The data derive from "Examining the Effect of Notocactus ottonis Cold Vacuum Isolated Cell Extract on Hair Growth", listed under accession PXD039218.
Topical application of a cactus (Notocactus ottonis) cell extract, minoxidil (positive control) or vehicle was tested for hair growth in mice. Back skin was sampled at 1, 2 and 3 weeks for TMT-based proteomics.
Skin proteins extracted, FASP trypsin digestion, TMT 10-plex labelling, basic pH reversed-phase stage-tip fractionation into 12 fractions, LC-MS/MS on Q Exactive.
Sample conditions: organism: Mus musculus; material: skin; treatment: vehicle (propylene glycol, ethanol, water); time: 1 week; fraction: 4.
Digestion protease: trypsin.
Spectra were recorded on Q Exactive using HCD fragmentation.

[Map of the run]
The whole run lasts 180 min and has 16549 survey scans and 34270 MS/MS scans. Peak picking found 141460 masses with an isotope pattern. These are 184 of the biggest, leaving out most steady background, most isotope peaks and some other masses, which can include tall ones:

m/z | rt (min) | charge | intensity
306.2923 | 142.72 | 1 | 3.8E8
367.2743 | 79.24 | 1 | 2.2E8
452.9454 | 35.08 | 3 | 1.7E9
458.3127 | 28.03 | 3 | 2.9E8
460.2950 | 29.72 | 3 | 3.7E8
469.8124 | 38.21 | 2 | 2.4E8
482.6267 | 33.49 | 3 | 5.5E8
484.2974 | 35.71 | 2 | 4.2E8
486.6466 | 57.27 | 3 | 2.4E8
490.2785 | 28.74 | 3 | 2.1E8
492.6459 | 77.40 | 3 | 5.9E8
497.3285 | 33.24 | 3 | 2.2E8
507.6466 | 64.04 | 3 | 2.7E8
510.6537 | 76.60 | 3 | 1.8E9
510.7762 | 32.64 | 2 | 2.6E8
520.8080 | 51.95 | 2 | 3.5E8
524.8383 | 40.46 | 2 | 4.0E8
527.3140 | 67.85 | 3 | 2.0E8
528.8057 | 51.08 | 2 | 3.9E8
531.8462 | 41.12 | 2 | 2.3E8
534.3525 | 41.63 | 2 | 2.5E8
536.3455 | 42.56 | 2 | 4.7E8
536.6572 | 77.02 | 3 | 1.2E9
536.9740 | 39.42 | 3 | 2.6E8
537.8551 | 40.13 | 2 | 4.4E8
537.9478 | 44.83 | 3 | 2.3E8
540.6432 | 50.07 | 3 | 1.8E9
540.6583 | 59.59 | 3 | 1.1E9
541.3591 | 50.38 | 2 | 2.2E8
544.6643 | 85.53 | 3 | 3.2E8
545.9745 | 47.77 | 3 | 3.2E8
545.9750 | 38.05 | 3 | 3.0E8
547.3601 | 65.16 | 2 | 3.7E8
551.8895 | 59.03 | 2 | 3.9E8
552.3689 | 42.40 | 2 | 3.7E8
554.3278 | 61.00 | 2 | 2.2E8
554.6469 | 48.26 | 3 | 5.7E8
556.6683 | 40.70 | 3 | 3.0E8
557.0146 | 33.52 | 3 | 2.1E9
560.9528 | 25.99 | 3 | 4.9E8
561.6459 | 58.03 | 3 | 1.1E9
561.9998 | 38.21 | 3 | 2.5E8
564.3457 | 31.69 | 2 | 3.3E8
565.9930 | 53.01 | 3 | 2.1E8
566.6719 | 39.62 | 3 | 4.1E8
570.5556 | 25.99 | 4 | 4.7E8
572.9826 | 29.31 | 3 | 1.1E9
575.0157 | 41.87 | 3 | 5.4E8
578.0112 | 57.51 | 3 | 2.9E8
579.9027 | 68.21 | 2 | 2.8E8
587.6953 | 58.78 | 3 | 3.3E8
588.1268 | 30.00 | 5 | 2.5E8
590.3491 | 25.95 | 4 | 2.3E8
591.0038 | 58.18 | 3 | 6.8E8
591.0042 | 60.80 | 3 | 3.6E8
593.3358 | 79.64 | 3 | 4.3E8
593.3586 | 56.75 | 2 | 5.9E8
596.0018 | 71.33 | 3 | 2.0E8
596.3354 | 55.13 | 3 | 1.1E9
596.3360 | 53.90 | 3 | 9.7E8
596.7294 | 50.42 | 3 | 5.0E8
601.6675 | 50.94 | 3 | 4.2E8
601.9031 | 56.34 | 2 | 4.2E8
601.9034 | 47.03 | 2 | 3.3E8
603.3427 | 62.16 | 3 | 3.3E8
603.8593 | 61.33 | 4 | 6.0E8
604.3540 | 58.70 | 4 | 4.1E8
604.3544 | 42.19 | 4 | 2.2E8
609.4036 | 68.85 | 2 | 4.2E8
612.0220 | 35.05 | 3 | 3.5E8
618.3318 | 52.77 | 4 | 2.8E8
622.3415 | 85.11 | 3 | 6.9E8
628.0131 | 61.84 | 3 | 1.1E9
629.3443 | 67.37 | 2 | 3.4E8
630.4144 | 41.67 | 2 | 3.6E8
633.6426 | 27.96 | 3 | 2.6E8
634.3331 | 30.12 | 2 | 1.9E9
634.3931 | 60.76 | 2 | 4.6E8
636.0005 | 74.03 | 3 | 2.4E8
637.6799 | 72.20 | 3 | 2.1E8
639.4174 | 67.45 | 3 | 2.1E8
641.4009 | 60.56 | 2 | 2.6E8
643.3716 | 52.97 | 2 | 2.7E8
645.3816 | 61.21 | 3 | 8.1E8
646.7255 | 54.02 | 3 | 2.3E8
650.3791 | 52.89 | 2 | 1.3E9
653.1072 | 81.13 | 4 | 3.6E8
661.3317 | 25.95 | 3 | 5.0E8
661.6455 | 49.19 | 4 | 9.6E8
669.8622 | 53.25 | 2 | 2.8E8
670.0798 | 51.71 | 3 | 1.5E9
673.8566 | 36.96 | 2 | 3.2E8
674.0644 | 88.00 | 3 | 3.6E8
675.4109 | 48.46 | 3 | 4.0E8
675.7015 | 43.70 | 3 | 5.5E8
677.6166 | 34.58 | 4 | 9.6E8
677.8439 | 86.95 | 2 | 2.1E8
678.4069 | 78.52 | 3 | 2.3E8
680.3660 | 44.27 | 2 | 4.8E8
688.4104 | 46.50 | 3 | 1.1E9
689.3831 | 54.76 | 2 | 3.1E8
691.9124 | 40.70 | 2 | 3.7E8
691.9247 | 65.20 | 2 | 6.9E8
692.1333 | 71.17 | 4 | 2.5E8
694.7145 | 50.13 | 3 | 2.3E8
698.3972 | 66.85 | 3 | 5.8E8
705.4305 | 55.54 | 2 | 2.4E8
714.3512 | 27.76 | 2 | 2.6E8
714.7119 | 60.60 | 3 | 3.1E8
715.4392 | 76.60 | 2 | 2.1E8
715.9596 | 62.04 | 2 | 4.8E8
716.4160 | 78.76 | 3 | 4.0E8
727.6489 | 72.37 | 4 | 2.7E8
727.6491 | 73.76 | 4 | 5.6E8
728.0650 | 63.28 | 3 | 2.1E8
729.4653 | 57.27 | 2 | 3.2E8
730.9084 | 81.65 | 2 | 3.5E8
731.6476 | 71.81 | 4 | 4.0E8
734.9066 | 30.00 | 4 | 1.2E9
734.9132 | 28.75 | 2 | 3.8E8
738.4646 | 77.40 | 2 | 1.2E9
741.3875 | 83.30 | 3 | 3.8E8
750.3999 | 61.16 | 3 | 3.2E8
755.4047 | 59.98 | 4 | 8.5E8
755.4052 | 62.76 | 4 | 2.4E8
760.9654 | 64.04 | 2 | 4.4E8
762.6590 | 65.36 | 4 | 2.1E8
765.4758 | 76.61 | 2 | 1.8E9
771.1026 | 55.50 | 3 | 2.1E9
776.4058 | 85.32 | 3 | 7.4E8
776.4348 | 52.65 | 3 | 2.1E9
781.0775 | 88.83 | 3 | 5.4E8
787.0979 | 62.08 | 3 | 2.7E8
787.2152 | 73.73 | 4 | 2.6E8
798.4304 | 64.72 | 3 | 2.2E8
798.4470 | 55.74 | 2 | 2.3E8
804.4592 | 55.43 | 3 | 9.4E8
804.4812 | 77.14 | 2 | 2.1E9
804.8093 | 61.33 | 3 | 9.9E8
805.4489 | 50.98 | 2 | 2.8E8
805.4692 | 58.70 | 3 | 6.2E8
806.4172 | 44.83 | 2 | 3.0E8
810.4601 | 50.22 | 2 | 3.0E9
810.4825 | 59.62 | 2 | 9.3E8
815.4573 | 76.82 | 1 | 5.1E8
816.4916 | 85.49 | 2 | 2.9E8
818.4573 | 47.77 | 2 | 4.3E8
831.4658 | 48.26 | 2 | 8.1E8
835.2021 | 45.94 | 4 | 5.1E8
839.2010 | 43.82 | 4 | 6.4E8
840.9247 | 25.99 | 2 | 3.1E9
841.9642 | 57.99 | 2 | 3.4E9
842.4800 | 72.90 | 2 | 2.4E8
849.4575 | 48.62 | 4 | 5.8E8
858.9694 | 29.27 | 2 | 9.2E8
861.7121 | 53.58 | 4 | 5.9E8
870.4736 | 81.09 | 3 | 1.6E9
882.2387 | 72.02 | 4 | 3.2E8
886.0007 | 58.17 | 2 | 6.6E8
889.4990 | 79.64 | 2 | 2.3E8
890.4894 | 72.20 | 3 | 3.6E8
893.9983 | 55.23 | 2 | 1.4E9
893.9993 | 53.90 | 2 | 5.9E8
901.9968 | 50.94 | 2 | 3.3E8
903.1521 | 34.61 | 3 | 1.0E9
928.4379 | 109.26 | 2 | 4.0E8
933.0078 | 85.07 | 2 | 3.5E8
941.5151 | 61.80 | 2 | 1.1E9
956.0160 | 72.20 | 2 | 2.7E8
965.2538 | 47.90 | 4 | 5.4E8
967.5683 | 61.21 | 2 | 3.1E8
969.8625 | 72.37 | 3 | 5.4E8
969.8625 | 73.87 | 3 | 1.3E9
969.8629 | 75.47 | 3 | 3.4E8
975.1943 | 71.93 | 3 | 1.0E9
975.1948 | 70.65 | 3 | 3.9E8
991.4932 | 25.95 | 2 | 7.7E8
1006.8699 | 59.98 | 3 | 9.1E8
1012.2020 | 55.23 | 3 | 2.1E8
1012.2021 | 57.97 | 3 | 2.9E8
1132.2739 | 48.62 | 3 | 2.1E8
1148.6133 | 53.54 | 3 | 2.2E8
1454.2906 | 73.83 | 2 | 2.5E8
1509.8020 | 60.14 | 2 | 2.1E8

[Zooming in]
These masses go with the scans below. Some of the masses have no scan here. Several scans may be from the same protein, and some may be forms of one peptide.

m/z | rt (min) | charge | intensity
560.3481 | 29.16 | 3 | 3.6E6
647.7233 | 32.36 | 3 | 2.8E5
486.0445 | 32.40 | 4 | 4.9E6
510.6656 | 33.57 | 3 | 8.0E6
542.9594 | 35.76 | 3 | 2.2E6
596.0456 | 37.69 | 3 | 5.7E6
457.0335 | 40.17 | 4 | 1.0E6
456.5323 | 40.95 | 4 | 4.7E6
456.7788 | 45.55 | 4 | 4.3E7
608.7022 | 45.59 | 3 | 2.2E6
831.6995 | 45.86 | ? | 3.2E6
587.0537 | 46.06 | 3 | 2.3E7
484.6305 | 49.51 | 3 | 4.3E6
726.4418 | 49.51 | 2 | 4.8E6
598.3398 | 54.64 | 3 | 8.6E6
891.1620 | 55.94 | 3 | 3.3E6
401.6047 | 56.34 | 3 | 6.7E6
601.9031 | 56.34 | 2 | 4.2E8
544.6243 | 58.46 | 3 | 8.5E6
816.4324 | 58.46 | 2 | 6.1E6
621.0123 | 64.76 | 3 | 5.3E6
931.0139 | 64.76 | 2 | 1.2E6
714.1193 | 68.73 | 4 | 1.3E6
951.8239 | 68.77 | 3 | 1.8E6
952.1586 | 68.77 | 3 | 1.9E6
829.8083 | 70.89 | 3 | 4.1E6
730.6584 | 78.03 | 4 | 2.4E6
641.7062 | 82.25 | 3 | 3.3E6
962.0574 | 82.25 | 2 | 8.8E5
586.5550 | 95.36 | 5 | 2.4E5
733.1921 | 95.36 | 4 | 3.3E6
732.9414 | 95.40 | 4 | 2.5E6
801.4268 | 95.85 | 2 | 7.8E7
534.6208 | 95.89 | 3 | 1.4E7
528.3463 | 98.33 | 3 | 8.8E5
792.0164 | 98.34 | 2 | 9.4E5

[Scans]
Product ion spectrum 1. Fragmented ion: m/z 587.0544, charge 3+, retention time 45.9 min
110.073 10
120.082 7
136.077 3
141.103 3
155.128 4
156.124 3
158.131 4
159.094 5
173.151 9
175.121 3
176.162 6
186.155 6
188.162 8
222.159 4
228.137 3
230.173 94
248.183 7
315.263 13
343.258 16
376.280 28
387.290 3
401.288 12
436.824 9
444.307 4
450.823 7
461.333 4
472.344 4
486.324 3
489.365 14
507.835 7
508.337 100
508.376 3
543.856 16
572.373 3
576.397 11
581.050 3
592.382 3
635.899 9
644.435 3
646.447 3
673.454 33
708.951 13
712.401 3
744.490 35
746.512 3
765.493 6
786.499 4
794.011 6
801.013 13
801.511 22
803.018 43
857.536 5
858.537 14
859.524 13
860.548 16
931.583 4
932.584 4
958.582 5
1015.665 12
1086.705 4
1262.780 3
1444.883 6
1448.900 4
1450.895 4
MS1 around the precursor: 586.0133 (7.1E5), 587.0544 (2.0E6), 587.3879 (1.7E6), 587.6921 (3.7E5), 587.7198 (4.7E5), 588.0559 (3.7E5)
Proposed sequence: [+229.1629]-ITK[+229.1629]VDAPSLK[+229.1629], probability 99%
Fragment annotation: y(1) (376.28), y(2) (489.37), y(3) (576.40), y(4) (673.45), y(5) (744.49), y(6) (859.52), y(7) (958.58), y(9)(2+) (708.95), b(1) (343.26), b(2) (444.31), b(3)(2+) (401.29), b(4)(2+) (450.82), b(5) (1015.67), b(5)(2+) (508.34), b(6) (1086.71), b(6)(2+) (543.86), b(7)(2+) (592.38), b(8)(2+) (635.90), a(1) (315.26), p-H2O(3+) (581.05), tag ion (230.17)

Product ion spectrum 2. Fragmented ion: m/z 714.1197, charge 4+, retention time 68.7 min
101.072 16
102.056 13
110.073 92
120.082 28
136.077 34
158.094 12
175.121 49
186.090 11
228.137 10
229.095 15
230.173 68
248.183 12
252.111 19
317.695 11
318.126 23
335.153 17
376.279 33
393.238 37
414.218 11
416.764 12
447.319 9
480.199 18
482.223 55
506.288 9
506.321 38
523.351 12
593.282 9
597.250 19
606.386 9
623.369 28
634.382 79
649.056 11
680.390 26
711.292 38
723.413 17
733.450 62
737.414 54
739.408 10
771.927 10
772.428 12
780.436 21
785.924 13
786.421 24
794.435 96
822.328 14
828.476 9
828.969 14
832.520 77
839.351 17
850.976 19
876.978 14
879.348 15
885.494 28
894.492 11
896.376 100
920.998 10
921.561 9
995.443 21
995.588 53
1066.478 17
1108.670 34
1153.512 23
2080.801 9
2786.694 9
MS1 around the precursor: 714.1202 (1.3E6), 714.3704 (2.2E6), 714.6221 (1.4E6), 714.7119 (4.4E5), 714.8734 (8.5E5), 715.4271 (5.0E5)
Proposed sequence: [+229.1629]-YIQVVYLHNNNISAVGQNDFC[+57.0215]R, probability 99%
Fragment annotation: y(1) (175.12), y(2) (335.15), y(3) (482.22), y(4) (597.25), y(5) (711.29), y(6) (839.35), y(7) (896.38), y(8) (995.44), y(9) (1066.48), y(10) (1153.51), b(1) (393.24), b(2) (506.32), b(3) (634.38), b(4) (733.45), b(5) (832.52), b(6) (995.59), b(7) (1108.67), b(8)(2+) (623.37), b(9)(2+) (680.39), b(10)(2+) (737.41), b(11)(2+) (794.44), b(12)(2+) (850.98), b(13)(2+) (894.49), y(1)-NH3 (158.09), y(2)-NH3 (318.13), y(6)-NH3 (822.33), y(7)-NH3 (879.35), b(11)-NH3(2+) (785.92), b(13)-H2O(2+) (885.49), b(14)-H2O(2+) (921.00), a(3) (606.39), int. GQ (186.09), int. QV (228.14), int. NN (229.10), int. HN (252.11), int. YLH (414.22), int. HNNN (480.20), immonium Q (101.07), immonium H (110.07), immonium F (120.08), immonium Y (136.08), tag ion (230.17), b(11)-NH3(2+) isotope (786.42)

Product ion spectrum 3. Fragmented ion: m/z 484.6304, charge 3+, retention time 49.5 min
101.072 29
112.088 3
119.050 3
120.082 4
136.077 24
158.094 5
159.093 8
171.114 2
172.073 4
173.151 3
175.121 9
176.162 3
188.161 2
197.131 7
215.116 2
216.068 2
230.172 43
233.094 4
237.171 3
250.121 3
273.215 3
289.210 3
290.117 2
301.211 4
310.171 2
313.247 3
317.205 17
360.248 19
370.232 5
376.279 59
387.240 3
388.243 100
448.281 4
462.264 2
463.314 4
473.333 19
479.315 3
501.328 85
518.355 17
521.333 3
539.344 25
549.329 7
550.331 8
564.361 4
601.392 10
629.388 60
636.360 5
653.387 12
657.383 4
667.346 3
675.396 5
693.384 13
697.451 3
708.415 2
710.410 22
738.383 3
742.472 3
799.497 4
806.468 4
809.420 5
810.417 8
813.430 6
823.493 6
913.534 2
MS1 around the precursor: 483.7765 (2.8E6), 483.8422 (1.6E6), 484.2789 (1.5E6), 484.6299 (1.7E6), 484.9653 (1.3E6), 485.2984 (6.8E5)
Proposed sequence: [+229.1629]-SAIQLGNYK[+229.1629], probability 99%
Fragment annotation: y(1) (376.28), y(2) (539.34), y(3) (653.39), y(4) (710.41), y(5) (823.49), b(1) (317.21), b(2) (388.24), b(3) (501.33), b(4) (629.39), b(5) (742.47), b(6) (799.50), b(7) (913.53), y(2)-H2O (521.33), y(3)-NH3 (636.36), y(4)-NH3 (693.38), y(5)-NH3 (806.47), b(2)-H2O (370.23), a(1) (289.21), a(2) (360.25), a(3) (473.33), a(4) (601.39), int. LG (171.11), int. GN (172.07), immonium Q (101.07), immonium Y (136.08), tag ion (230.17)

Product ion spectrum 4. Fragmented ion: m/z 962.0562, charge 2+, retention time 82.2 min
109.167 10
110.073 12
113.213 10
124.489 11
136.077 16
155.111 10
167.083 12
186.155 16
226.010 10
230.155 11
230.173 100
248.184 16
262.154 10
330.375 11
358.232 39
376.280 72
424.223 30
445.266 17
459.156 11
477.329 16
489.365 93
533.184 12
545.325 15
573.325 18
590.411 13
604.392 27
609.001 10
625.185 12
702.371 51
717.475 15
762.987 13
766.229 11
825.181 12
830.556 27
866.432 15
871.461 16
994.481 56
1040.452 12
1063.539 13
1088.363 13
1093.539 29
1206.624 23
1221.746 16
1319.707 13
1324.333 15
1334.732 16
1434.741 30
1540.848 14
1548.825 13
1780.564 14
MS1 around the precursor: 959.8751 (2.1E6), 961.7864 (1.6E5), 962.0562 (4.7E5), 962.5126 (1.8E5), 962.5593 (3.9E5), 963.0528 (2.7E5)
Proposed sequence: [+229.1629]-QSQEYEVLLDIK[+229.1629], probability 99%
Fragment annotation: y(1) (376.28), y(2) (489.37), y(3) (604.39), y(4) (717.48), y(5) (830.56), y(8) (1221.75), b(1) (358.23), b(2) (445.27), b(3) (573.33), b(4) (702.37), b(6) (994.48), b(7) (1093.54), b(8) (1206.62), b(9) (1319.71), b(10) (1434.74), y(11)-NH3 (1548.83), a(3) (545.33), immonium Y (136.08), tag ion (230.17)

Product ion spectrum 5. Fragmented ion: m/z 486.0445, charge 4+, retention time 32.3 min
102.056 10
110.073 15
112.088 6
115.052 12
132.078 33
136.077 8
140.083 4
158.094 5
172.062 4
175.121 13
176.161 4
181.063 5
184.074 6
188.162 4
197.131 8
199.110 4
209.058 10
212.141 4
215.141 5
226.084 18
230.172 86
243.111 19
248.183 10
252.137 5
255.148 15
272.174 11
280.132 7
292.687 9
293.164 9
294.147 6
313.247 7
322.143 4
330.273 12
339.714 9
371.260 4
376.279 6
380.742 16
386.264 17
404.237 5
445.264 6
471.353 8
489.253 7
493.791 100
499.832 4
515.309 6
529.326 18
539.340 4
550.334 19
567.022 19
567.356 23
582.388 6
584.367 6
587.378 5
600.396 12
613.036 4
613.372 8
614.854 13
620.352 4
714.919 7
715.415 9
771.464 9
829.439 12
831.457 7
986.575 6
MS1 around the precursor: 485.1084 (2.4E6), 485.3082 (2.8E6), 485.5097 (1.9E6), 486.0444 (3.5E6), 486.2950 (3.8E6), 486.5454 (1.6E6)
Proposed sequence: NQLK[+229.1629]ELPEK[+229.1629]MPR, probability 99%
Fragment annotation: y(1) (175.12), y(2) (272.17), y(4)(2+) (380.74), y(5)(2+) (445.26), y(6) (986.58), y(6)(2+) (493.79), y(7)(2+) (550.33), y(8)(2+) (614.85), y(9)(3+) (529.33), y(10)(3+) (567.02), b(2) (243.11), y(1)-NH3 (158.09), y(2)-NH3 (255.15), b(2)-NH3 (226.08), int. LK[+229.1629]E-H2O (582.39), int. PEK[+229.1629] (584.37), int. LK[+229.1629]E (600.40), immonium E (102.06), immonium R-NH3 (112.09), tag ion (230.17), y(10)(3+) isotope (567.36)

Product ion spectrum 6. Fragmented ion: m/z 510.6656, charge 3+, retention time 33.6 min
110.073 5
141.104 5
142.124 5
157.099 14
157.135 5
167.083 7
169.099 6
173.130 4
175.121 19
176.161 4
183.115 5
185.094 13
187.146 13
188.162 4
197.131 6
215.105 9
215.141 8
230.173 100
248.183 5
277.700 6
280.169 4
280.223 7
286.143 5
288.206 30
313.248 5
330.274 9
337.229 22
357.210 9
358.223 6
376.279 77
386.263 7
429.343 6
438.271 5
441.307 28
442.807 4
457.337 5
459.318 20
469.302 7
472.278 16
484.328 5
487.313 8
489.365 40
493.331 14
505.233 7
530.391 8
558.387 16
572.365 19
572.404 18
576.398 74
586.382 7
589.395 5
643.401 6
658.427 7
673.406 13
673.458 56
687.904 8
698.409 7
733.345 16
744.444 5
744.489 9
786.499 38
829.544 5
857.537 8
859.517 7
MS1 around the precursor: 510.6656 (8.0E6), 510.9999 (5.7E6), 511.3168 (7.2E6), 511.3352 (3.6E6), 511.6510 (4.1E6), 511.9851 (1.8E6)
Relative to scan 1, this peptide measures about 229.17 Da lighter. Shared peaks include scan 1's y(1), y(2), y(3), y(4), y(5) and y(6). Shifted by that mass: that scan's b(2) to 215.14, b(5) to 786.50, b(6) to 857.54.
Proposed sequence: ITK[+229.1629]VDAPSLK[+229.1629], probability 99%
Fragment annotation: y(1) (376.28), y(2) (489.37), y(3) (576.40), y(4) (673.46), y(4)(2+) (337.23), y(5) (744.49), y(6) (859.52), y(8)(2+) (658.43), b(2) (215.14), b(3) (572.40), b(5) (786.50), b(6) (857.54), y(3)-H2O (558.39), b(2)-H2O (197.13), b(3)-H2O(2+) (277.70), a(2) (187.15), a(6) (829.54), int. AP-CO (141.10), int. PS-CO (157.10), int. PS-H2O (167.08), int. AP (169.10), int. PS (185.09), int. VD (215.11), int. VDA (286.14), int. K[+229.1629]V-CO (429.34), int. TK[+229.1629]-H2O (441.31), int. K[+229.1629]V (457.34), int. TK[+229.1629] (459.32), int. K[+229.1629]VD (572.37), int. K[+229.1629]VDA (643.40), tag ion (230.17)

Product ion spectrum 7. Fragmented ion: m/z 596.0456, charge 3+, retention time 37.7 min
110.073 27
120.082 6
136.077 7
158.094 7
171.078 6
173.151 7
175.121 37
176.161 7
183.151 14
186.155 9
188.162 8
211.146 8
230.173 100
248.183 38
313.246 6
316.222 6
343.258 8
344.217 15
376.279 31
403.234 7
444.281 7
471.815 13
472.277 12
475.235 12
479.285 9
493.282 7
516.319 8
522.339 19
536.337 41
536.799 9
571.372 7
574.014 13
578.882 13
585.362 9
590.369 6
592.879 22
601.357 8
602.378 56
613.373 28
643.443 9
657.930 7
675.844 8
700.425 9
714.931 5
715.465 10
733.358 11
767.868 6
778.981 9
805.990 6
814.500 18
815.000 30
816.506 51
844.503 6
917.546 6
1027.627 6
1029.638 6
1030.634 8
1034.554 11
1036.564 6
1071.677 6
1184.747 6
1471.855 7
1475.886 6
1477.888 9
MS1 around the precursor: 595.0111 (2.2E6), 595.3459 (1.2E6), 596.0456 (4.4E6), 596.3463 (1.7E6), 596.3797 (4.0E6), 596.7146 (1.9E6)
Proposed sequence: [+229.1629]-NQLK[+229.1629]ELPEK[+229.1629], probability 99%
Fragment annotation: y(1) (376.28), y(3) (602.38), y(4) (715.47), y(5) (844.50), y(7)(2+) (657.93), b(1) (344.22), b(2) (472.28), b(3) (585.36), b(4)(2+) (471.82), b(5) (1071.68), b(5)(2+) (536.34), b(6) (1184.75), b(6)(2+) (592.88), a(1) (316.22), a(2) (444.28), p-NH3(3+) (590.37), tag ion (230.17)

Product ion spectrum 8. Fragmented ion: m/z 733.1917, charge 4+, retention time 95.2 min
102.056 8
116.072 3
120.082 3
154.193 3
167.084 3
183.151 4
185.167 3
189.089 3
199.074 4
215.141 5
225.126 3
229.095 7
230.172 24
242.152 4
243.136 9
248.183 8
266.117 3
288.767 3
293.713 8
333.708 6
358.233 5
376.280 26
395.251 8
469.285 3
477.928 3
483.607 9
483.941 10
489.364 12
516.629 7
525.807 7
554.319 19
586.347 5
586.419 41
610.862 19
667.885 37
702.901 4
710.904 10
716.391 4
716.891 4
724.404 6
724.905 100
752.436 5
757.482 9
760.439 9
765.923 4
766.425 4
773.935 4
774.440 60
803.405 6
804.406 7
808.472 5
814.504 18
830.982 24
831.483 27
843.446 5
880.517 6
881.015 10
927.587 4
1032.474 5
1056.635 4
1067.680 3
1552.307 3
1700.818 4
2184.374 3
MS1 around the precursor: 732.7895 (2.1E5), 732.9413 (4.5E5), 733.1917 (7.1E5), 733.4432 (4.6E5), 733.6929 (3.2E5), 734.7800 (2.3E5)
Proposed sequence: [+229.1629]-K[+229.1629]SDFNGLNNVLVIELGGNPLK[+229.1629] with an M+1 precursor, probability 99%
Fragment annotation: y(1) (376.28), y(2) (489.36), y(3) (586.42), y(3)(2+) (293.71), y(5) (757.48), y(6) (814.50), y(7) (927.59), y(8) (1056.64), b(3)(2+) (395.25), b(5)(2+) (525.81), b(6)(2+) (554.32), b(7)(2+) (610.86), b(8)(2+) (667.89), b(9)(2+) (724.91), b(10)(2+) (774.44), b(11)(2+) (830.98), b(12)(2+) (880.52), b(9)-NH3(2+) (716.39), b(10)-NH3(2+) (765.92), int. IE-CO (215.14), int. IE-H2O (225.13), int. NN (229.10), int. IE (243.14), immonium E (102.06), immonium F (120.08), tag ion (230.17), b(9)-NH3(2+) isotope (716.89), b(10)-NH3(2+) isotope (766.43), b(11)(2+) isotope (831.48), b(12)(2+) isotope (881.02)

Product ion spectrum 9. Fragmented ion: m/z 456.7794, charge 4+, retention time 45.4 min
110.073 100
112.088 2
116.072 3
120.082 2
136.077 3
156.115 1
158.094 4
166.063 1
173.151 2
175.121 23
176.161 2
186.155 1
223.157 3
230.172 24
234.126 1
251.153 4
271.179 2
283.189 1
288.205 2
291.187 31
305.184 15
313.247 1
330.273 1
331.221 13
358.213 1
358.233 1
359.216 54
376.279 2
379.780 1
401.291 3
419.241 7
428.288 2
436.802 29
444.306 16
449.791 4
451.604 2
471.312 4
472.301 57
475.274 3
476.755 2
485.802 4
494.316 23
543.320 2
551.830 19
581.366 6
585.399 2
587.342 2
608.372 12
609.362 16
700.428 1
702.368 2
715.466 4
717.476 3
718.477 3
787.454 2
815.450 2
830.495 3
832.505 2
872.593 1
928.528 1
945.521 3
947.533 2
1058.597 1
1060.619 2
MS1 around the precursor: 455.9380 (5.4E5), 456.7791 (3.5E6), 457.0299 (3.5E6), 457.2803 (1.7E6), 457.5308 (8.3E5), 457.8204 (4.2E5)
Proposed sequence: [+229.1629]-ELHLDN[+0.9840]NK[+229.1629]LLR, probability 99%
Fragment annotation: y(1) (175.12), y(2) (288.21), y(3) (401.29), y(4)(2+) (379.78), y(5) (872.59), y(5)(2+) (436.80), y(6)(2+) (494.32), y(7)(2+) (551.83), y(8)(2+) (608.37), y(9)(3+) (451.60), b(1) (359.22), b(2) (472.30), b(3) (609.36), b(3)(2+) (305.18), b(5)(2+) (419.24), b(6)(2+) (476.76), b(8)(3+) (475.27), y(1)-NH3 (158.09), y(2)-NH3 (271.18), y(5)-NH3(2+) (428.29), y(6)-NH3(2+) (485.80), y(7)-NH3(2+) (543.32), a(1) (331.22), a(2) (444.31), a(3) (581.37), int. LH-CO (223.16), int. LH (251.15), int. NK[+229.1629]L (585.40), int. N[+0.9840]NK[+229.1629] (587.34), int. N[+0.9840]NK[+229.1629]L (700.43), int. DN[+0.9840]NK[+229.1629] (702.37), immonium H (110.07), immonium R-NH3 (112.09), tag ion (230.17)

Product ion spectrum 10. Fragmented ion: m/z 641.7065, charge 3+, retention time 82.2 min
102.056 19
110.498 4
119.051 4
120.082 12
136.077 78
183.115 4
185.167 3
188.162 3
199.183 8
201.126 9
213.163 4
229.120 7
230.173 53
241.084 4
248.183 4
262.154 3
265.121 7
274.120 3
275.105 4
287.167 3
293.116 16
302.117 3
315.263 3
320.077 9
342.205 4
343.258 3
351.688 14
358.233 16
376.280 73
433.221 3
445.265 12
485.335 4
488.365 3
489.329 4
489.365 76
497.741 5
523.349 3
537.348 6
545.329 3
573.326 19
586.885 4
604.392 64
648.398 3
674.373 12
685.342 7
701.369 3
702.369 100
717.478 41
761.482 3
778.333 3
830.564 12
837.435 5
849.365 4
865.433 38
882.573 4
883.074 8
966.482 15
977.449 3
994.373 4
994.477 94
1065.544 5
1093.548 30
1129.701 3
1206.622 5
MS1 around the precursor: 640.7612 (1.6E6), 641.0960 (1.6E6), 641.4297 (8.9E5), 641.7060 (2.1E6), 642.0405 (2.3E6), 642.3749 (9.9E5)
The same neutral mass as scan 4, at another charge and at about the same time. Recurring here: scan 4's b(6), b(7), b(8), y(1), y(2), y(3), y(4) and y(5).
Proposed sequence: [+229.1629]-QSQEYEVLLDIK[+229.1629], probability 99%
Fragment annotation: y(1) (376.28), y(2) (489.37), y(3) (604.39), y(4) (717.48), y(5) (830.56), b(1) (358.23), b(2) (445.27), b(3) (573.33), b(4) (702.37), b(5) (865.43), b(6) (994.48), b(7) (1093.55), b(8) (1206.62), b(4)-NH3 (685.34), b(6)-NH3 (977.45), a(3) (545.33), a(4) (674.37), a(5) (837.44), a(6) (966.48), int. VL-CO (185.17), int. EV-CO (201.13), int. VL (213.16), int. EV (229.12), int. EY-CO (265.12), int. EY-H2O (275.11), int. EY (293.12), int. EVL (342.21), immonium E (102.06), immonium Y (136.08), tag ion (230.17)

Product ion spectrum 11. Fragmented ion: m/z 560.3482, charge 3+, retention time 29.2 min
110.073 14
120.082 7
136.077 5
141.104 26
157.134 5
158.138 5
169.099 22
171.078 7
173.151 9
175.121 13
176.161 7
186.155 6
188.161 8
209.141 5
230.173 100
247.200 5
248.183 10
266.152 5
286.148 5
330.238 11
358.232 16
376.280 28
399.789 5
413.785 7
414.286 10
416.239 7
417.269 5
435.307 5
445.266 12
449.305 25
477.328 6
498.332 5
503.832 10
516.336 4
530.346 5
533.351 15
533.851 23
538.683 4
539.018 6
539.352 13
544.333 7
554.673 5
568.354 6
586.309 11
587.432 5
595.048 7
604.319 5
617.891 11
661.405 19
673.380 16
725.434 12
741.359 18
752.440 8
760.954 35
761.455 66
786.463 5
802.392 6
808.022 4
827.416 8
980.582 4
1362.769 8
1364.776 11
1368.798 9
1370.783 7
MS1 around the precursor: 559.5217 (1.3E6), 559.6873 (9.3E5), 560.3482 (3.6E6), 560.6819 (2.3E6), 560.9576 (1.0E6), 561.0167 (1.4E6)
Proposed sequence: [+229.1629]-QSVELC[+57.0215]K[+229.1629]K[+229.1629], probability 99%
Fragment annotation: y(1) (376.28), y(4)(2+) (503.83), y(5)(2+) (568.35), y(6)(2+) (617.89), y(7)(2+) (661.41), b(1) (358.23), b(2) (445.27), b(3) (544.33), b(4) (673.38), b(5) (786.46), a(1) (330.24), a(2) (417.27), a(3) (516.34), p-NH3(3+) (554.67), tag ion (230.17)

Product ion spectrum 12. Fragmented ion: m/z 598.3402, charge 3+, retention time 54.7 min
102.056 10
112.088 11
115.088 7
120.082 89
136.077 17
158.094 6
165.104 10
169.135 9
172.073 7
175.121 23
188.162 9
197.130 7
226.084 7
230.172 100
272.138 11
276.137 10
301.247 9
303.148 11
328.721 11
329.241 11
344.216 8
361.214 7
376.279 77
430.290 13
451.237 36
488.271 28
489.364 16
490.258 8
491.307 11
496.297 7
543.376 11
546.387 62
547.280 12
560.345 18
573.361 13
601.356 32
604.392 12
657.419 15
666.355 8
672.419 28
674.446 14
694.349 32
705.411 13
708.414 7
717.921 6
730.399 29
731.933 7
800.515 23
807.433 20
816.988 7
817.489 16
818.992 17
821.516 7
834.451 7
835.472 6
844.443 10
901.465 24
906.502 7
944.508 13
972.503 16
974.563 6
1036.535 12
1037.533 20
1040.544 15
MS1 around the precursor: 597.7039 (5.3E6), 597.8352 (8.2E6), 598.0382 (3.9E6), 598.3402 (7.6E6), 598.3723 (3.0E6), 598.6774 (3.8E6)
Proposed sequence: [+229.1629]-NSGIENGAFQGLK[+229.1629], probability 99%
Fragment annotation: y(1) (376.28), y(2) (489.36), y(3) (546.39), y(4) (674.45), y(5) (821.52), b(1) (344.22), b(3) (488.27), b(4) (601.36), b(5) (730.40), b(6) (844.44), b(7) (901.47), b(8) (972.50), y(4)-NH3 (657.42), a(4) (573.36), a(8) (944.51), int. GAF (276.14), immonium E (102.06), immonium F (120.08), tag ion (230.17)

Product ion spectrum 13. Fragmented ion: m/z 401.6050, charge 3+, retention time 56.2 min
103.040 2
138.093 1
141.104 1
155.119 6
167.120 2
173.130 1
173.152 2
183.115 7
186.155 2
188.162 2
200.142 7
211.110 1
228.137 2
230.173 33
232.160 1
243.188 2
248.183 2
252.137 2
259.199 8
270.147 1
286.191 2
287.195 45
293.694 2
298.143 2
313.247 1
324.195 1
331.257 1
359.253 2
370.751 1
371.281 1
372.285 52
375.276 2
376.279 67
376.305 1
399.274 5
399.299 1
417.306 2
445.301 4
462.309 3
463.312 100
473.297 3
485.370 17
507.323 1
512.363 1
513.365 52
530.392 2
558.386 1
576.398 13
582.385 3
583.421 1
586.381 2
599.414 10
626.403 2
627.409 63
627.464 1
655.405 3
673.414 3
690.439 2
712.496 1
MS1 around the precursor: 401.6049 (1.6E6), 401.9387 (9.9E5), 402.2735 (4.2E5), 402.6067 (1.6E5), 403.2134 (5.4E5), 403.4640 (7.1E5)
Proposed sequence: [+229.1629]-GLINLSK[+229.1629], probability 99%
Fragment annotation: y(1) (376.28), y(2) (463.31), y(2)(2+) (232.16), y(3) (576.40), y(4) (690.44), b(1) (287.20), b(3) (513.37), b(4) (627.41), y(1)-NH3 (359.25), y(2)-H2O (445.30), y(3)-H2O (558.39), y(4)-NH3 (673.41), a(1) (259.20), a(2) (372.29), a(3) (485.37), a(4) (599.41), int. IN-CO (200.14), int. IN (228.14), tag ion (230.17)

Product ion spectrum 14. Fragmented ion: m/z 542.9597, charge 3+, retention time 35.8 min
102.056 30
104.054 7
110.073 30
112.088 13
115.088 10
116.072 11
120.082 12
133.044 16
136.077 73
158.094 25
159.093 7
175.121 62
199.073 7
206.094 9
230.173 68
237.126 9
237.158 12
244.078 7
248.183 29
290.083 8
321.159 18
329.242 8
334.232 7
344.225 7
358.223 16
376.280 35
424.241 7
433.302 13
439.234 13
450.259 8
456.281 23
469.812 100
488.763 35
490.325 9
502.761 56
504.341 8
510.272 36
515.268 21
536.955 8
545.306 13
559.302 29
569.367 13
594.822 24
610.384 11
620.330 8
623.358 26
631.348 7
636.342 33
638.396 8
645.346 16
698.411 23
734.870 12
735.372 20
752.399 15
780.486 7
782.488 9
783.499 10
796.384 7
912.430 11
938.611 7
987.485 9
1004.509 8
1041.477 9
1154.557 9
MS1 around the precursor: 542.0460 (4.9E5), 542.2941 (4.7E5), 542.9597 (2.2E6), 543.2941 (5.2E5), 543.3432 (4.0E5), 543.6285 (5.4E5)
Proposed sequence: [+229.1629]-SRLEC[+57.0215]EIATYR, probability 99%
Fragment annotation: y(1) (175.12), y(3) (439.23), y(4) (510.27), y(5) (623.36), y(6) (752.40), y(7) (912.43), y(8) (1041.48), y(9) (1154.56), b(2)(2+) (237.16), b(4)(2+) (358.22), b(6) (1004.51), b(6)(2+) (502.76), b(7)(2+) (559.30), b(8)(2+) (594.82), b(9)(2+) (645.35), y(1)-NH3 (158.09), y(2)-NH3 (321.16), y(6)-NH3 (735.37), b(2)-NH3 (456.28), b(3)-NH3 (569.37), b(4)-NH3 (698.41), b(6)-NH3 (987.49), b(9)-H2O(2+) (636.34), p-H2O(3+) (536.96), int. EC[+57.0215] (290.08), immonium E (102.06), immonium R-NH3 (112.09), immonium C(cam) (133.04), immonium Y (136.08), tag ion (230.17)

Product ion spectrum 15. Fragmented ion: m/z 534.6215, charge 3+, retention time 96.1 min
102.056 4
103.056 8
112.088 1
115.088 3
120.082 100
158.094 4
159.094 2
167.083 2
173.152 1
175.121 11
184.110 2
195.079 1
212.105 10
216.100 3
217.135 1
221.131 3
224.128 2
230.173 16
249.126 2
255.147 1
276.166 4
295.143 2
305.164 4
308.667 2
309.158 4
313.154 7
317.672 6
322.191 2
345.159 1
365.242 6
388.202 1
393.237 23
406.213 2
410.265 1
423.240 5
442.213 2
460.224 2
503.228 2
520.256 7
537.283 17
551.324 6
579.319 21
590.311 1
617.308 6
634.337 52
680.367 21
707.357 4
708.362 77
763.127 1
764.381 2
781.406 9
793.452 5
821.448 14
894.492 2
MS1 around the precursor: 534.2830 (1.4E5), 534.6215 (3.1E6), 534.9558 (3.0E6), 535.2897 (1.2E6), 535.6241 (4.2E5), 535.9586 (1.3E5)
Proposed sequence: [+229.1629]-YWEIFPNTFR, probability 99%
Fragment annotation: y(1) (175.12), y(2) (322.19), y(3) (423.24), y(4) (537.28), y(5) (634.34), y(5)(2+) (317.67), y(6) (781.41), y(7) (894.49), b(1) (393.24), b(2) (579.32), b(3) (708.36), b(4) (821.45), y(1)-NH3 (158.09), y(2)-NH3 (305.16), y(3)-NH3 (406.21), y(4)-NH3 (520.26), y(5)-NH3 (617.31), y(5)-H2O(2+) (308.67), y(5)-NH3(2+) (309.16), y(6)-NH3 (764.38), a(1) (365.24), a(2) (551.32), a(3) (680.37), a(4) (793.45), int. PN-CO (184.11), int. PN (212.11), int. NT (216.10), int. TF-CO (221.13), int. TF (249.13), int. PNT-H2O (295.14), int. PNT (313.15), int. FPNT (460.22), immonium E (102.06), immonium R-NH3 (112.09), immonium F (120.08), immonium W (159.09), tag ion (230.17)

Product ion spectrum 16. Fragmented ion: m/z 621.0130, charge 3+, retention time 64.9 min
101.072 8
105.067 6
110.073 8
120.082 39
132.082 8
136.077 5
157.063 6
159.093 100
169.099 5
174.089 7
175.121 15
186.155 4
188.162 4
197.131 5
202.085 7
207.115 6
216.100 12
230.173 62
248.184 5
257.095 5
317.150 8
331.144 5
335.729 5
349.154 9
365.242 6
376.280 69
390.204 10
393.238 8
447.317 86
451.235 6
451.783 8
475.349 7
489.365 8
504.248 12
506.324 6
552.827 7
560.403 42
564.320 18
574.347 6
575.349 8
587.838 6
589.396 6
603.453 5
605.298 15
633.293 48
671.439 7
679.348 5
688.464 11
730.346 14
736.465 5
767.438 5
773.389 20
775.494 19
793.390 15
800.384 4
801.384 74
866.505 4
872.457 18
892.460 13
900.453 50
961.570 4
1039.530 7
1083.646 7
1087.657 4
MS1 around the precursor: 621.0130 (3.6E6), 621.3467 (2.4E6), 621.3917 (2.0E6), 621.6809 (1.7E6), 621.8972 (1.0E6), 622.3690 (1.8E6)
Proposed sequence: [+229.1629]-C[+57.0215]NEPAVWSQLAK[+229.1629], probability 99%
Fragment annotation: y(1) (376.28), y(2) (447.32), y(3) (560.40), y(4) (688.46), y(5) (775.49), y(6) (961.57), b(1) (390.20), b(2) (504.25), b(3) (633.29), b(4) (730.35), b(5) (801.38), b(6) (900.45), y(4)-NH3 (671.44), a(3) (605.30), a(5) (773.39), a(6) (872.46), int. PA (169.10), int. SQ (216.10), immonium Q (101.07), immonium W (159.09), tag ion (230.17)

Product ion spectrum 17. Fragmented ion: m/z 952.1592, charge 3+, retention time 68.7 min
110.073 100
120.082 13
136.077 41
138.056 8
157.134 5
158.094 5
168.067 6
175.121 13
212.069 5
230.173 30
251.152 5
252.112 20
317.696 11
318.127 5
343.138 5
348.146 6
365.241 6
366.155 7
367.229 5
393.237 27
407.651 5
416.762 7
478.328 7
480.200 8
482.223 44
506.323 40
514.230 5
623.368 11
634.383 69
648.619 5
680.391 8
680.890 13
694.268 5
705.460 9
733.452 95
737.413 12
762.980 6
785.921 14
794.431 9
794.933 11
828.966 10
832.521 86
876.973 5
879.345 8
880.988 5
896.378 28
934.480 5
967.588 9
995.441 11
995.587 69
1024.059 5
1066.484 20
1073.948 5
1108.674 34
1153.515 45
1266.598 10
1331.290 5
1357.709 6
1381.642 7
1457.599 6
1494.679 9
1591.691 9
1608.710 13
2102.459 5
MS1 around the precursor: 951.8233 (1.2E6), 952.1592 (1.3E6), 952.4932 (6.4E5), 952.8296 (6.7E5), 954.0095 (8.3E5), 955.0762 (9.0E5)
Proposed sequence: [+229.1629]-YIQVVYLHNNNISAVGQNDFC[+57.0215]R with an M+1 precursor, probability 99%
Fragment annotation: y(1) (175.12), y(3) (482.22), y(7) (896.38), y(8) (995.44), y(9) (1066.48), y(10) (1153.52), y(11) (1266.60), y(13) (1494.68), b(1) (393.24), b(2) (506.32), b(3) (634.38), b(4) (733.45), b(5) (832.52), b(6) (995.59), b(7) (1108.67), b(8)(2+) (623.37), b(9)(2+) (680.39), b(10)(2+) (737.41), b(11)(2+) (794.43), y(1)-NH3 (158.09), y(2)-NH3 (318.13), y(5)-NH3 (694.27), y(7)-NH3 (879.35), b(11)-NH3(2+) (785.92), a(1) (365.24), a(2) (478.33), a(4) (705.46), a(6) (967.59), int. LH (251.15), int. HN (252.11), int. NNN (343.14), int. HNN (366.16), int. HNNN (480.20), immonium H (110.07), immonium F (120.08), immonium Y (136.08), tag ion (230.17), b(9)(2+) isotope (680.89), b(11)(2+) isotope (794.93)

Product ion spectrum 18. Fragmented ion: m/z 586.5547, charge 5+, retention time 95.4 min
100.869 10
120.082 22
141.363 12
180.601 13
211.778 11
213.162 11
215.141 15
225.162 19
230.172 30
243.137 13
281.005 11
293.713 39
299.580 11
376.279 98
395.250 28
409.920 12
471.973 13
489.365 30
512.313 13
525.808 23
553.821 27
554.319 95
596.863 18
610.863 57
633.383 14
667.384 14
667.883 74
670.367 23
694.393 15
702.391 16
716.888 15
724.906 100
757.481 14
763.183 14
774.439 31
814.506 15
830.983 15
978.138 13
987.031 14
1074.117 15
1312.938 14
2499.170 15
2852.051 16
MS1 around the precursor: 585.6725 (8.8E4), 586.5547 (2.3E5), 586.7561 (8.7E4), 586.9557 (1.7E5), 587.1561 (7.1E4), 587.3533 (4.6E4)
Proposed sequence: [+229.1629]-K[+229.1629]SDFNGLNNVLVIELGGNPLK[+229.1629], probability 99%
Fragment annotation: y(1) (376.28), y(2) (489.37), y(3)(2+) (293.71), y(5) (757.48), y(6) (814.51), b(3)(2+) (395.25), b(5)(2+) (525.81), b(6)(2+) (554.32), b(7)(2+) (610.86), b(8)(2+) (667.88), b(9)(2+) (724.91), b(10)(2+) (774.44), b(11)(2+) (830.98), int. VL (213.16), int. IE-CO (215.14), int. IE (243.14), immonium F (120.08), tag ion (230.17)

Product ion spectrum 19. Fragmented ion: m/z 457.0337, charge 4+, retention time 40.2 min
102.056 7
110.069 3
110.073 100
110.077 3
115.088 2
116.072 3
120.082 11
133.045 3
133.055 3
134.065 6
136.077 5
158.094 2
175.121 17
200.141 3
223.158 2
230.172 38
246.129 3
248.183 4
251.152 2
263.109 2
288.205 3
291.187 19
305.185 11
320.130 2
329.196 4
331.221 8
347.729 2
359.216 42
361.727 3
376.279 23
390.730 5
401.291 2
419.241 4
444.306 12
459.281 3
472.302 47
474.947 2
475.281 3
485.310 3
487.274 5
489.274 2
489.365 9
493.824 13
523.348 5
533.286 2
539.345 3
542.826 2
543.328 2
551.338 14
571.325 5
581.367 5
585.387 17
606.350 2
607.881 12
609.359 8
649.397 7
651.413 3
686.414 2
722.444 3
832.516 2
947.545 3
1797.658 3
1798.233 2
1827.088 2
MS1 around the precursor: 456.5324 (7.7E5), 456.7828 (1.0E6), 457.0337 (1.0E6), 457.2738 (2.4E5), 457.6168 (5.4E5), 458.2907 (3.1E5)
Proposed sequence: [+229.1629]-ELHLDNNK[+229.1629]LLR with an M+2 precursor, probability 99%
Fragment annotation: y(1) (175.12), y(2) (288.21), y(3) (401.29), y(6)(2+) (493.82), y(7)(2+) (551.34), y(8)(2+) (607.88), b(1) (359.22), b(2) (472.30), b(3) (609.36), b(3)(2+) (305.19), b(4) (722.44), b(4)(2+) (361.73), b(5)(2+) (419.24), b(7)(2+) (533.29), b(8)(3+) (474.95), y(1)-NH3 (158.09), y(6)-NH3(2+) (485.31), y(7)-NH3(2+) (542.83), a(1) (331.22), a(2) (444.31), a(3) (581.37), int. LH-CO (223.16), int. LH (251.15), immonium E (102.06), immonium H (110.07), tag ion (230.17), b(8)(3+) isotope (475.28), y(7)-NH3(2+) isotope (543.33)

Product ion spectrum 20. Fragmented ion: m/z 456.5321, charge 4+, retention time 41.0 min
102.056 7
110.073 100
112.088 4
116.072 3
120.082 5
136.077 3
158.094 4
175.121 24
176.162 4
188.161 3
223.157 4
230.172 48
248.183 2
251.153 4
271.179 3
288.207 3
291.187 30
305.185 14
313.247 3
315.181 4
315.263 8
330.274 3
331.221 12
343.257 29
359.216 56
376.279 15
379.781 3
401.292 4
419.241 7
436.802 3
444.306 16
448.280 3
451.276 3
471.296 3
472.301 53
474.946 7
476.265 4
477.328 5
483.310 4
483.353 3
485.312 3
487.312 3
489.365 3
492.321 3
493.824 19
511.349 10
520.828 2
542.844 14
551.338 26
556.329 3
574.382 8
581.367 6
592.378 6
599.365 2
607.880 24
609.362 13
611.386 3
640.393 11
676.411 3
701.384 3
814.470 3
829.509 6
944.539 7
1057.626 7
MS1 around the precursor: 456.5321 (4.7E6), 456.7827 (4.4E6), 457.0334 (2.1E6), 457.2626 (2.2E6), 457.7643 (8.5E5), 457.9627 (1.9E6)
Relative to scan 9, this peptide measures about 0.99 Da lighter. Shared peaks include scan 9's b(3), b(3)(2+), b(5)(2+), y(1), y(2), y(3), y(4)(2+) and y(5)(2+). Moved by the same mass, divided by the ion's charge: that scan's b(6)(2+) to 476.27, b(8)(3+) to 474.95, y(6)(2+) to 493.82, y(7)(2+) to 551.34, y(8)(2+) to 607.88.
Proposed sequence: [+229.1629]-ELHLDNNK[+229.1629]LLR, probability 99%
Fragment annotation: y(1) (175.12), y(2) (288.21), y(3) (401.29), y(4)(2+) (379.78), y(5)(2+) (436.80), y(6)(2+) (493.82), y(7)(2+) (551.34), y(8)(2+) (607.88), y(9)(2+) (676.41), y(9)(3+) (451.28), b(1) (359.22), b(2) (472.30), b(3) (609.36), b(3)(2+) (305.19), b(5)(2+) (419.24), b(6)(2+) (476.27), b(8)(3+) (474.95), y(1)-NH3 (158.09), y(2)-NH3 (271.18), y(6)-NH3(2+) (485.31), y(8)-NH3(2+) (599.37), a(1) (331.22), a(2) (444.31), a(3) (581.37), int. LH-CO (223.16), int. LH (251.15), int. DNNK[+229.1629] (701.38), immonium E (102.06), immonium H (110.07), immonium R-NH3 (112.09), tag ion (230.17)

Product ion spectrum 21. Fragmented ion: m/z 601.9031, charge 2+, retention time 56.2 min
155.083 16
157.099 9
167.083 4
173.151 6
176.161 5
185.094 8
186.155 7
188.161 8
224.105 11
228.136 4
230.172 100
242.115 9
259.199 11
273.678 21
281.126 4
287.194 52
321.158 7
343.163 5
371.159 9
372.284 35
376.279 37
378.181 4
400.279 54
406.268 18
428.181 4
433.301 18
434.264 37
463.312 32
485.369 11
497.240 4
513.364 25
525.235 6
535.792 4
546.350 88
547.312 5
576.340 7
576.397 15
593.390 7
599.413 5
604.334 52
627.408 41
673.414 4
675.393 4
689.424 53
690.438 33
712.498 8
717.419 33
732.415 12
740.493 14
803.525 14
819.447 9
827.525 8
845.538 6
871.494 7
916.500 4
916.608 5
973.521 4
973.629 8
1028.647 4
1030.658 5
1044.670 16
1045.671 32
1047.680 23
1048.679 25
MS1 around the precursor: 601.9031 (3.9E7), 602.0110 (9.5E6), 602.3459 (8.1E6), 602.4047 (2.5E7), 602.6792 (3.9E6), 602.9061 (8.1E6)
The same neutral mass as scan 13, in a different charge state and at about the same time. The peaks in common include that scan's b(1), b(3), b(4), y(1), y(2), y(3) and y(4).
Proposed sequence: [+229.1629]-GLINLSK[+229.1629], probability 99%
Fragment annotation: y(1) (376.28), y(2) (463.31), y(3) (576.40), y(4) (690.44), y(5) (803.53), y(6) (916.61), b(1) (287.19), b(2) (400.28), b(3) (513.36), b(4) (627.41), b(5) (740.49), b(6) (827.53), y(4)-NH3 (673.41), a(1) (259.20), a(2) (372.28), a(3) (485.37), a(4) (599.41), a(5) (712.50), p-NH3(2+) (593.39), tag ion (230.17)

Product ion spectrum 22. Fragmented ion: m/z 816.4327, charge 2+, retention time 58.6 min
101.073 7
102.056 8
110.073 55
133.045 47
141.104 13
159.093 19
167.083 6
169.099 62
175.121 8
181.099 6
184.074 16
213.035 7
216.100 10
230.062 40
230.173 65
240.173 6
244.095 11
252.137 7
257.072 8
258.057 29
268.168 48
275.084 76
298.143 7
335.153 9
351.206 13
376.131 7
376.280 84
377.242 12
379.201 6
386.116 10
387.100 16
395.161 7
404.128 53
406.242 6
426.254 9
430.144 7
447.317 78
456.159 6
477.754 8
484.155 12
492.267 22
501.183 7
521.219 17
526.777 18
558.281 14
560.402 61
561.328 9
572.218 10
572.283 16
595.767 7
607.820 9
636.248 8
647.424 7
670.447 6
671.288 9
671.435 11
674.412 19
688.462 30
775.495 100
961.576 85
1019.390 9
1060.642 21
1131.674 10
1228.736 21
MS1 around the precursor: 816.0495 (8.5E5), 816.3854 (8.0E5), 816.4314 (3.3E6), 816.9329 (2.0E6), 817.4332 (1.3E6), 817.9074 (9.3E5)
Relative to scan 16, the neutral mass is about 229.17 Da lighter. The peaks in common include that scan's y(1), y(2), y(3), y(4), y(5) and y(6). Moved by the same mass: that scan's b(2) to 275.08, b(3) to 404.13, b(4) to 501.18, b(5) to 572.22, b(6) to 671.29.
Proposed sequence: C[+57.0215]NEPAVWSQLAK[+229.1629], probability 99%
Fragment annotation: y(1) (376.28), y(2) (447.32), y(3) (560.40), y(4) (688.46), y(5) (775.50), y(6) (961.58), y(7) (1060.64), y(8) (1131.67), y(9) (1228.74), b(2) (275.08), b(3) (404.13), b(4) (501.18), b(5) (572.22), b(6) (671.29), y(4)-H2O (670.45), y(4)-NH3 (671.44), b(2)-H2O (257.07), b(2)-NH3 (258.06), b(3)-H2O (386.12), b(3)-NH3 (387.10), b(4)-NH3 (484.16), a(1) (133.05), a(3) (376.13), int. PA-CO (141.10), int. PA (169.10), int. SQ (216.10), int. NE (244.10), int. PAV (268.17), int. EPA (298.14), immonium Q (101.07), immonium E (102.06), immonium W (159.09), tag ion (230.17)

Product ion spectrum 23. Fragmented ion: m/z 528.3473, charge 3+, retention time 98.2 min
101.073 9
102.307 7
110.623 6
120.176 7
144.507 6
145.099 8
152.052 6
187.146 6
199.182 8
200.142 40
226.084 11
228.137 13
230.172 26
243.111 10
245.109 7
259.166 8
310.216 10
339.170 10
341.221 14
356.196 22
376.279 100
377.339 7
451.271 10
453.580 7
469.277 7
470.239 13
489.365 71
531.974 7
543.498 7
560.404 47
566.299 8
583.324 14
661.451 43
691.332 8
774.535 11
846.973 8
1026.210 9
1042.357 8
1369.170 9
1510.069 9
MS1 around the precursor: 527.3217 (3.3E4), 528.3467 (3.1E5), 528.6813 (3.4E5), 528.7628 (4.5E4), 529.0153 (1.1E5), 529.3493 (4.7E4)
Proposed sequence: NLQNLLILTAIK[+229.1629], probability 99%
Fragment annotation: y(1) (376.28), y(2) (489.37), y(3) (560.40), y(4) (661.45), y(5) (774.54), b(2) (228.14), b(3) (356.20), b(4) (470.24), b(5) (583.32), b(3)-NH3 (339.17), b(5)-NH3 (566.30), a(2) (200.14), int. QN (243.11), int. NLL (341.22), immonium Q (101.07), tag ion (230.17)

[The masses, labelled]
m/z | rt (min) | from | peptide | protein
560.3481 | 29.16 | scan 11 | [+229.1629]-QSVELC[+57.0215]K[+229.1629]K[+229.1629] | Cltc
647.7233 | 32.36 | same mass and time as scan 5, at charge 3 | NQLK[+229.1629]ELPEK[+229.1629]MPR | Dcn
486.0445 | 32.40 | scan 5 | NQLK[+229.1629]ELPEK[+229.1629]MPR | Dcn
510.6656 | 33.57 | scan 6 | ITK[+229.1629]VDAPSLK[+229.1629] | Dcn
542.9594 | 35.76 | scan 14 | [+229.1629]-SRLEC[+57.0215]EIATYR | Krt39 (or a close relative)
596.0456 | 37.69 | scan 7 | [+229.1629]-NQLK[+229.1629]ELPEK[+229.1629] | Dcn
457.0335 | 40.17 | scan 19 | [+229.1629]-ELHLDNNK[+229.1629]LLR with an M+2 precursor | Dcn
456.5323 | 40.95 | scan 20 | [+229.1629]-ELHLDNNK[+229.1629]LLR | Dcn
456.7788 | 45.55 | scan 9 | [+229.1629]-ELHLDN[+0.9840]NK[+229.1629]LLR | Dcn
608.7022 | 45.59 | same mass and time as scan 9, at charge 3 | [+229.1629]-ELHLDN[+0.9840]NK[+229.1629]LLR | Dcn
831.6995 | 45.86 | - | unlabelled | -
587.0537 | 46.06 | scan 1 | [+229.1629]-ITK[+229.1629]VDAPSLK[+229.1629] | Dcn
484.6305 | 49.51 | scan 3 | [+229.1629]-SAIQLGNYK[+229.1629] | Dcn
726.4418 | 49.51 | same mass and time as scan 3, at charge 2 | [+229.1629]-SAIQLGNYK[+229.1629] | Dcn
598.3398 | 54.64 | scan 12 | [+229.1629]-NSGIENGAFQGLK[+229.1629] | Dcn
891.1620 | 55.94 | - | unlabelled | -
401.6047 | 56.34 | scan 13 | [+229.1629]-GLINLSK[+229.1629] | Dcn
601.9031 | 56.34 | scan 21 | [+229.1629]-GLINLSK[+229.1629] | Dcn
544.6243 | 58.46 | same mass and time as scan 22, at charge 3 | C[+57.0215]NEPAVWSQLAK[+229.1629] | Cltc
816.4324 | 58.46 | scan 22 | C[+57.0215]NEPAVWSQLAK[+229.1629] | Cltc
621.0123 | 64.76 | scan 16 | [+229.1629]-C[+57.0215]NEPAVWSQLAK[+229.1629] | Cltc
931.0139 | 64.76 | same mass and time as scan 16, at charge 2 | [+229.1629]-C[+57.0215]NEPAVWSQLAK[+229.1629] | Cltc
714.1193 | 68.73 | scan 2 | [+229.1629]-YIQVVYLHNNNISAVGQNDFC[+57.0215]R | Dcn
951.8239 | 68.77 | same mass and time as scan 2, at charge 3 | [+229.1629]-YIQVVYLHNNNISAVGQNDFC[+57.0215]R | Dcn
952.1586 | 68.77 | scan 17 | [+229.1629]-YIQVVYLHNNNISAVGQNDFC[+57.0215]R with an M+1 precursor | Dcn
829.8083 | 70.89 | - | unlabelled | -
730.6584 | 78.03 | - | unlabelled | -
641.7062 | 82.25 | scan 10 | [+229.1629]-QSQEYEVLLDIK[+229.1629] | Krt39 (or a close relative)
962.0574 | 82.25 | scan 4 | [+229.1629]-QSQEYEVLLDIK[+229.1629] | Krt39 (or a close relative)
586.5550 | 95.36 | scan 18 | [+229.1629]-K[+229.1629]SDFNGLNNVLVIELGGNPLK[+229.1629] | Dcn
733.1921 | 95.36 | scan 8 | [+229.1629]-K[+229.1629]SDFNGLNNVLVIELGGNPLK[+229.1629] with an M+1 precursor | Dcn
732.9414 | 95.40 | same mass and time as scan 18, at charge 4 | [+229.1629]-K[+229.1629]SDFNGLNNVLVIELGGNPLK[+229.1629] | Dcn
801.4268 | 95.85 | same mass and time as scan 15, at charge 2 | [+229.1629]-YWEIFPNTFR | Dcn
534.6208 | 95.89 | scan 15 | [+229.1629]-YWEIFPNTFR | Dcn
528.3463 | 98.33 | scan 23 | NLQNLLILTAIK[+229.1629] | Cltc
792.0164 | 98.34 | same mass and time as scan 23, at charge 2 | NLQNLLILTAIK[+229.1629] | Cltc

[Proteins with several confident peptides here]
- Scans 1, 2, 3, 5, 6, 7, 8, 9, 12, 13, 15, 17, 18, 19, 20 and 21: 10 peptides of Decorin (Dcn, P28654, Mus musculus). These scans cover residues 134-145, 162-195, 228-244, 268-278, 288-309, 331-340 and 346-354 of its 354 residues.
- Scans 4, 10 and 14: 2 peptides of Keratin, type I cytoskeletal 39 (Krt39, Q6IFX4, Mus musculus). These scans cover residues 370-392 of its 482 residues.
- Scans 11, 16, 22 and 23: 3 peptides of Clathrin heavy chain 1 (Cltc, Q68FD5, Mus musculus). These scans cover residues 1023-1034, 1102-1113 and 1523-1530 of its 1675 residues.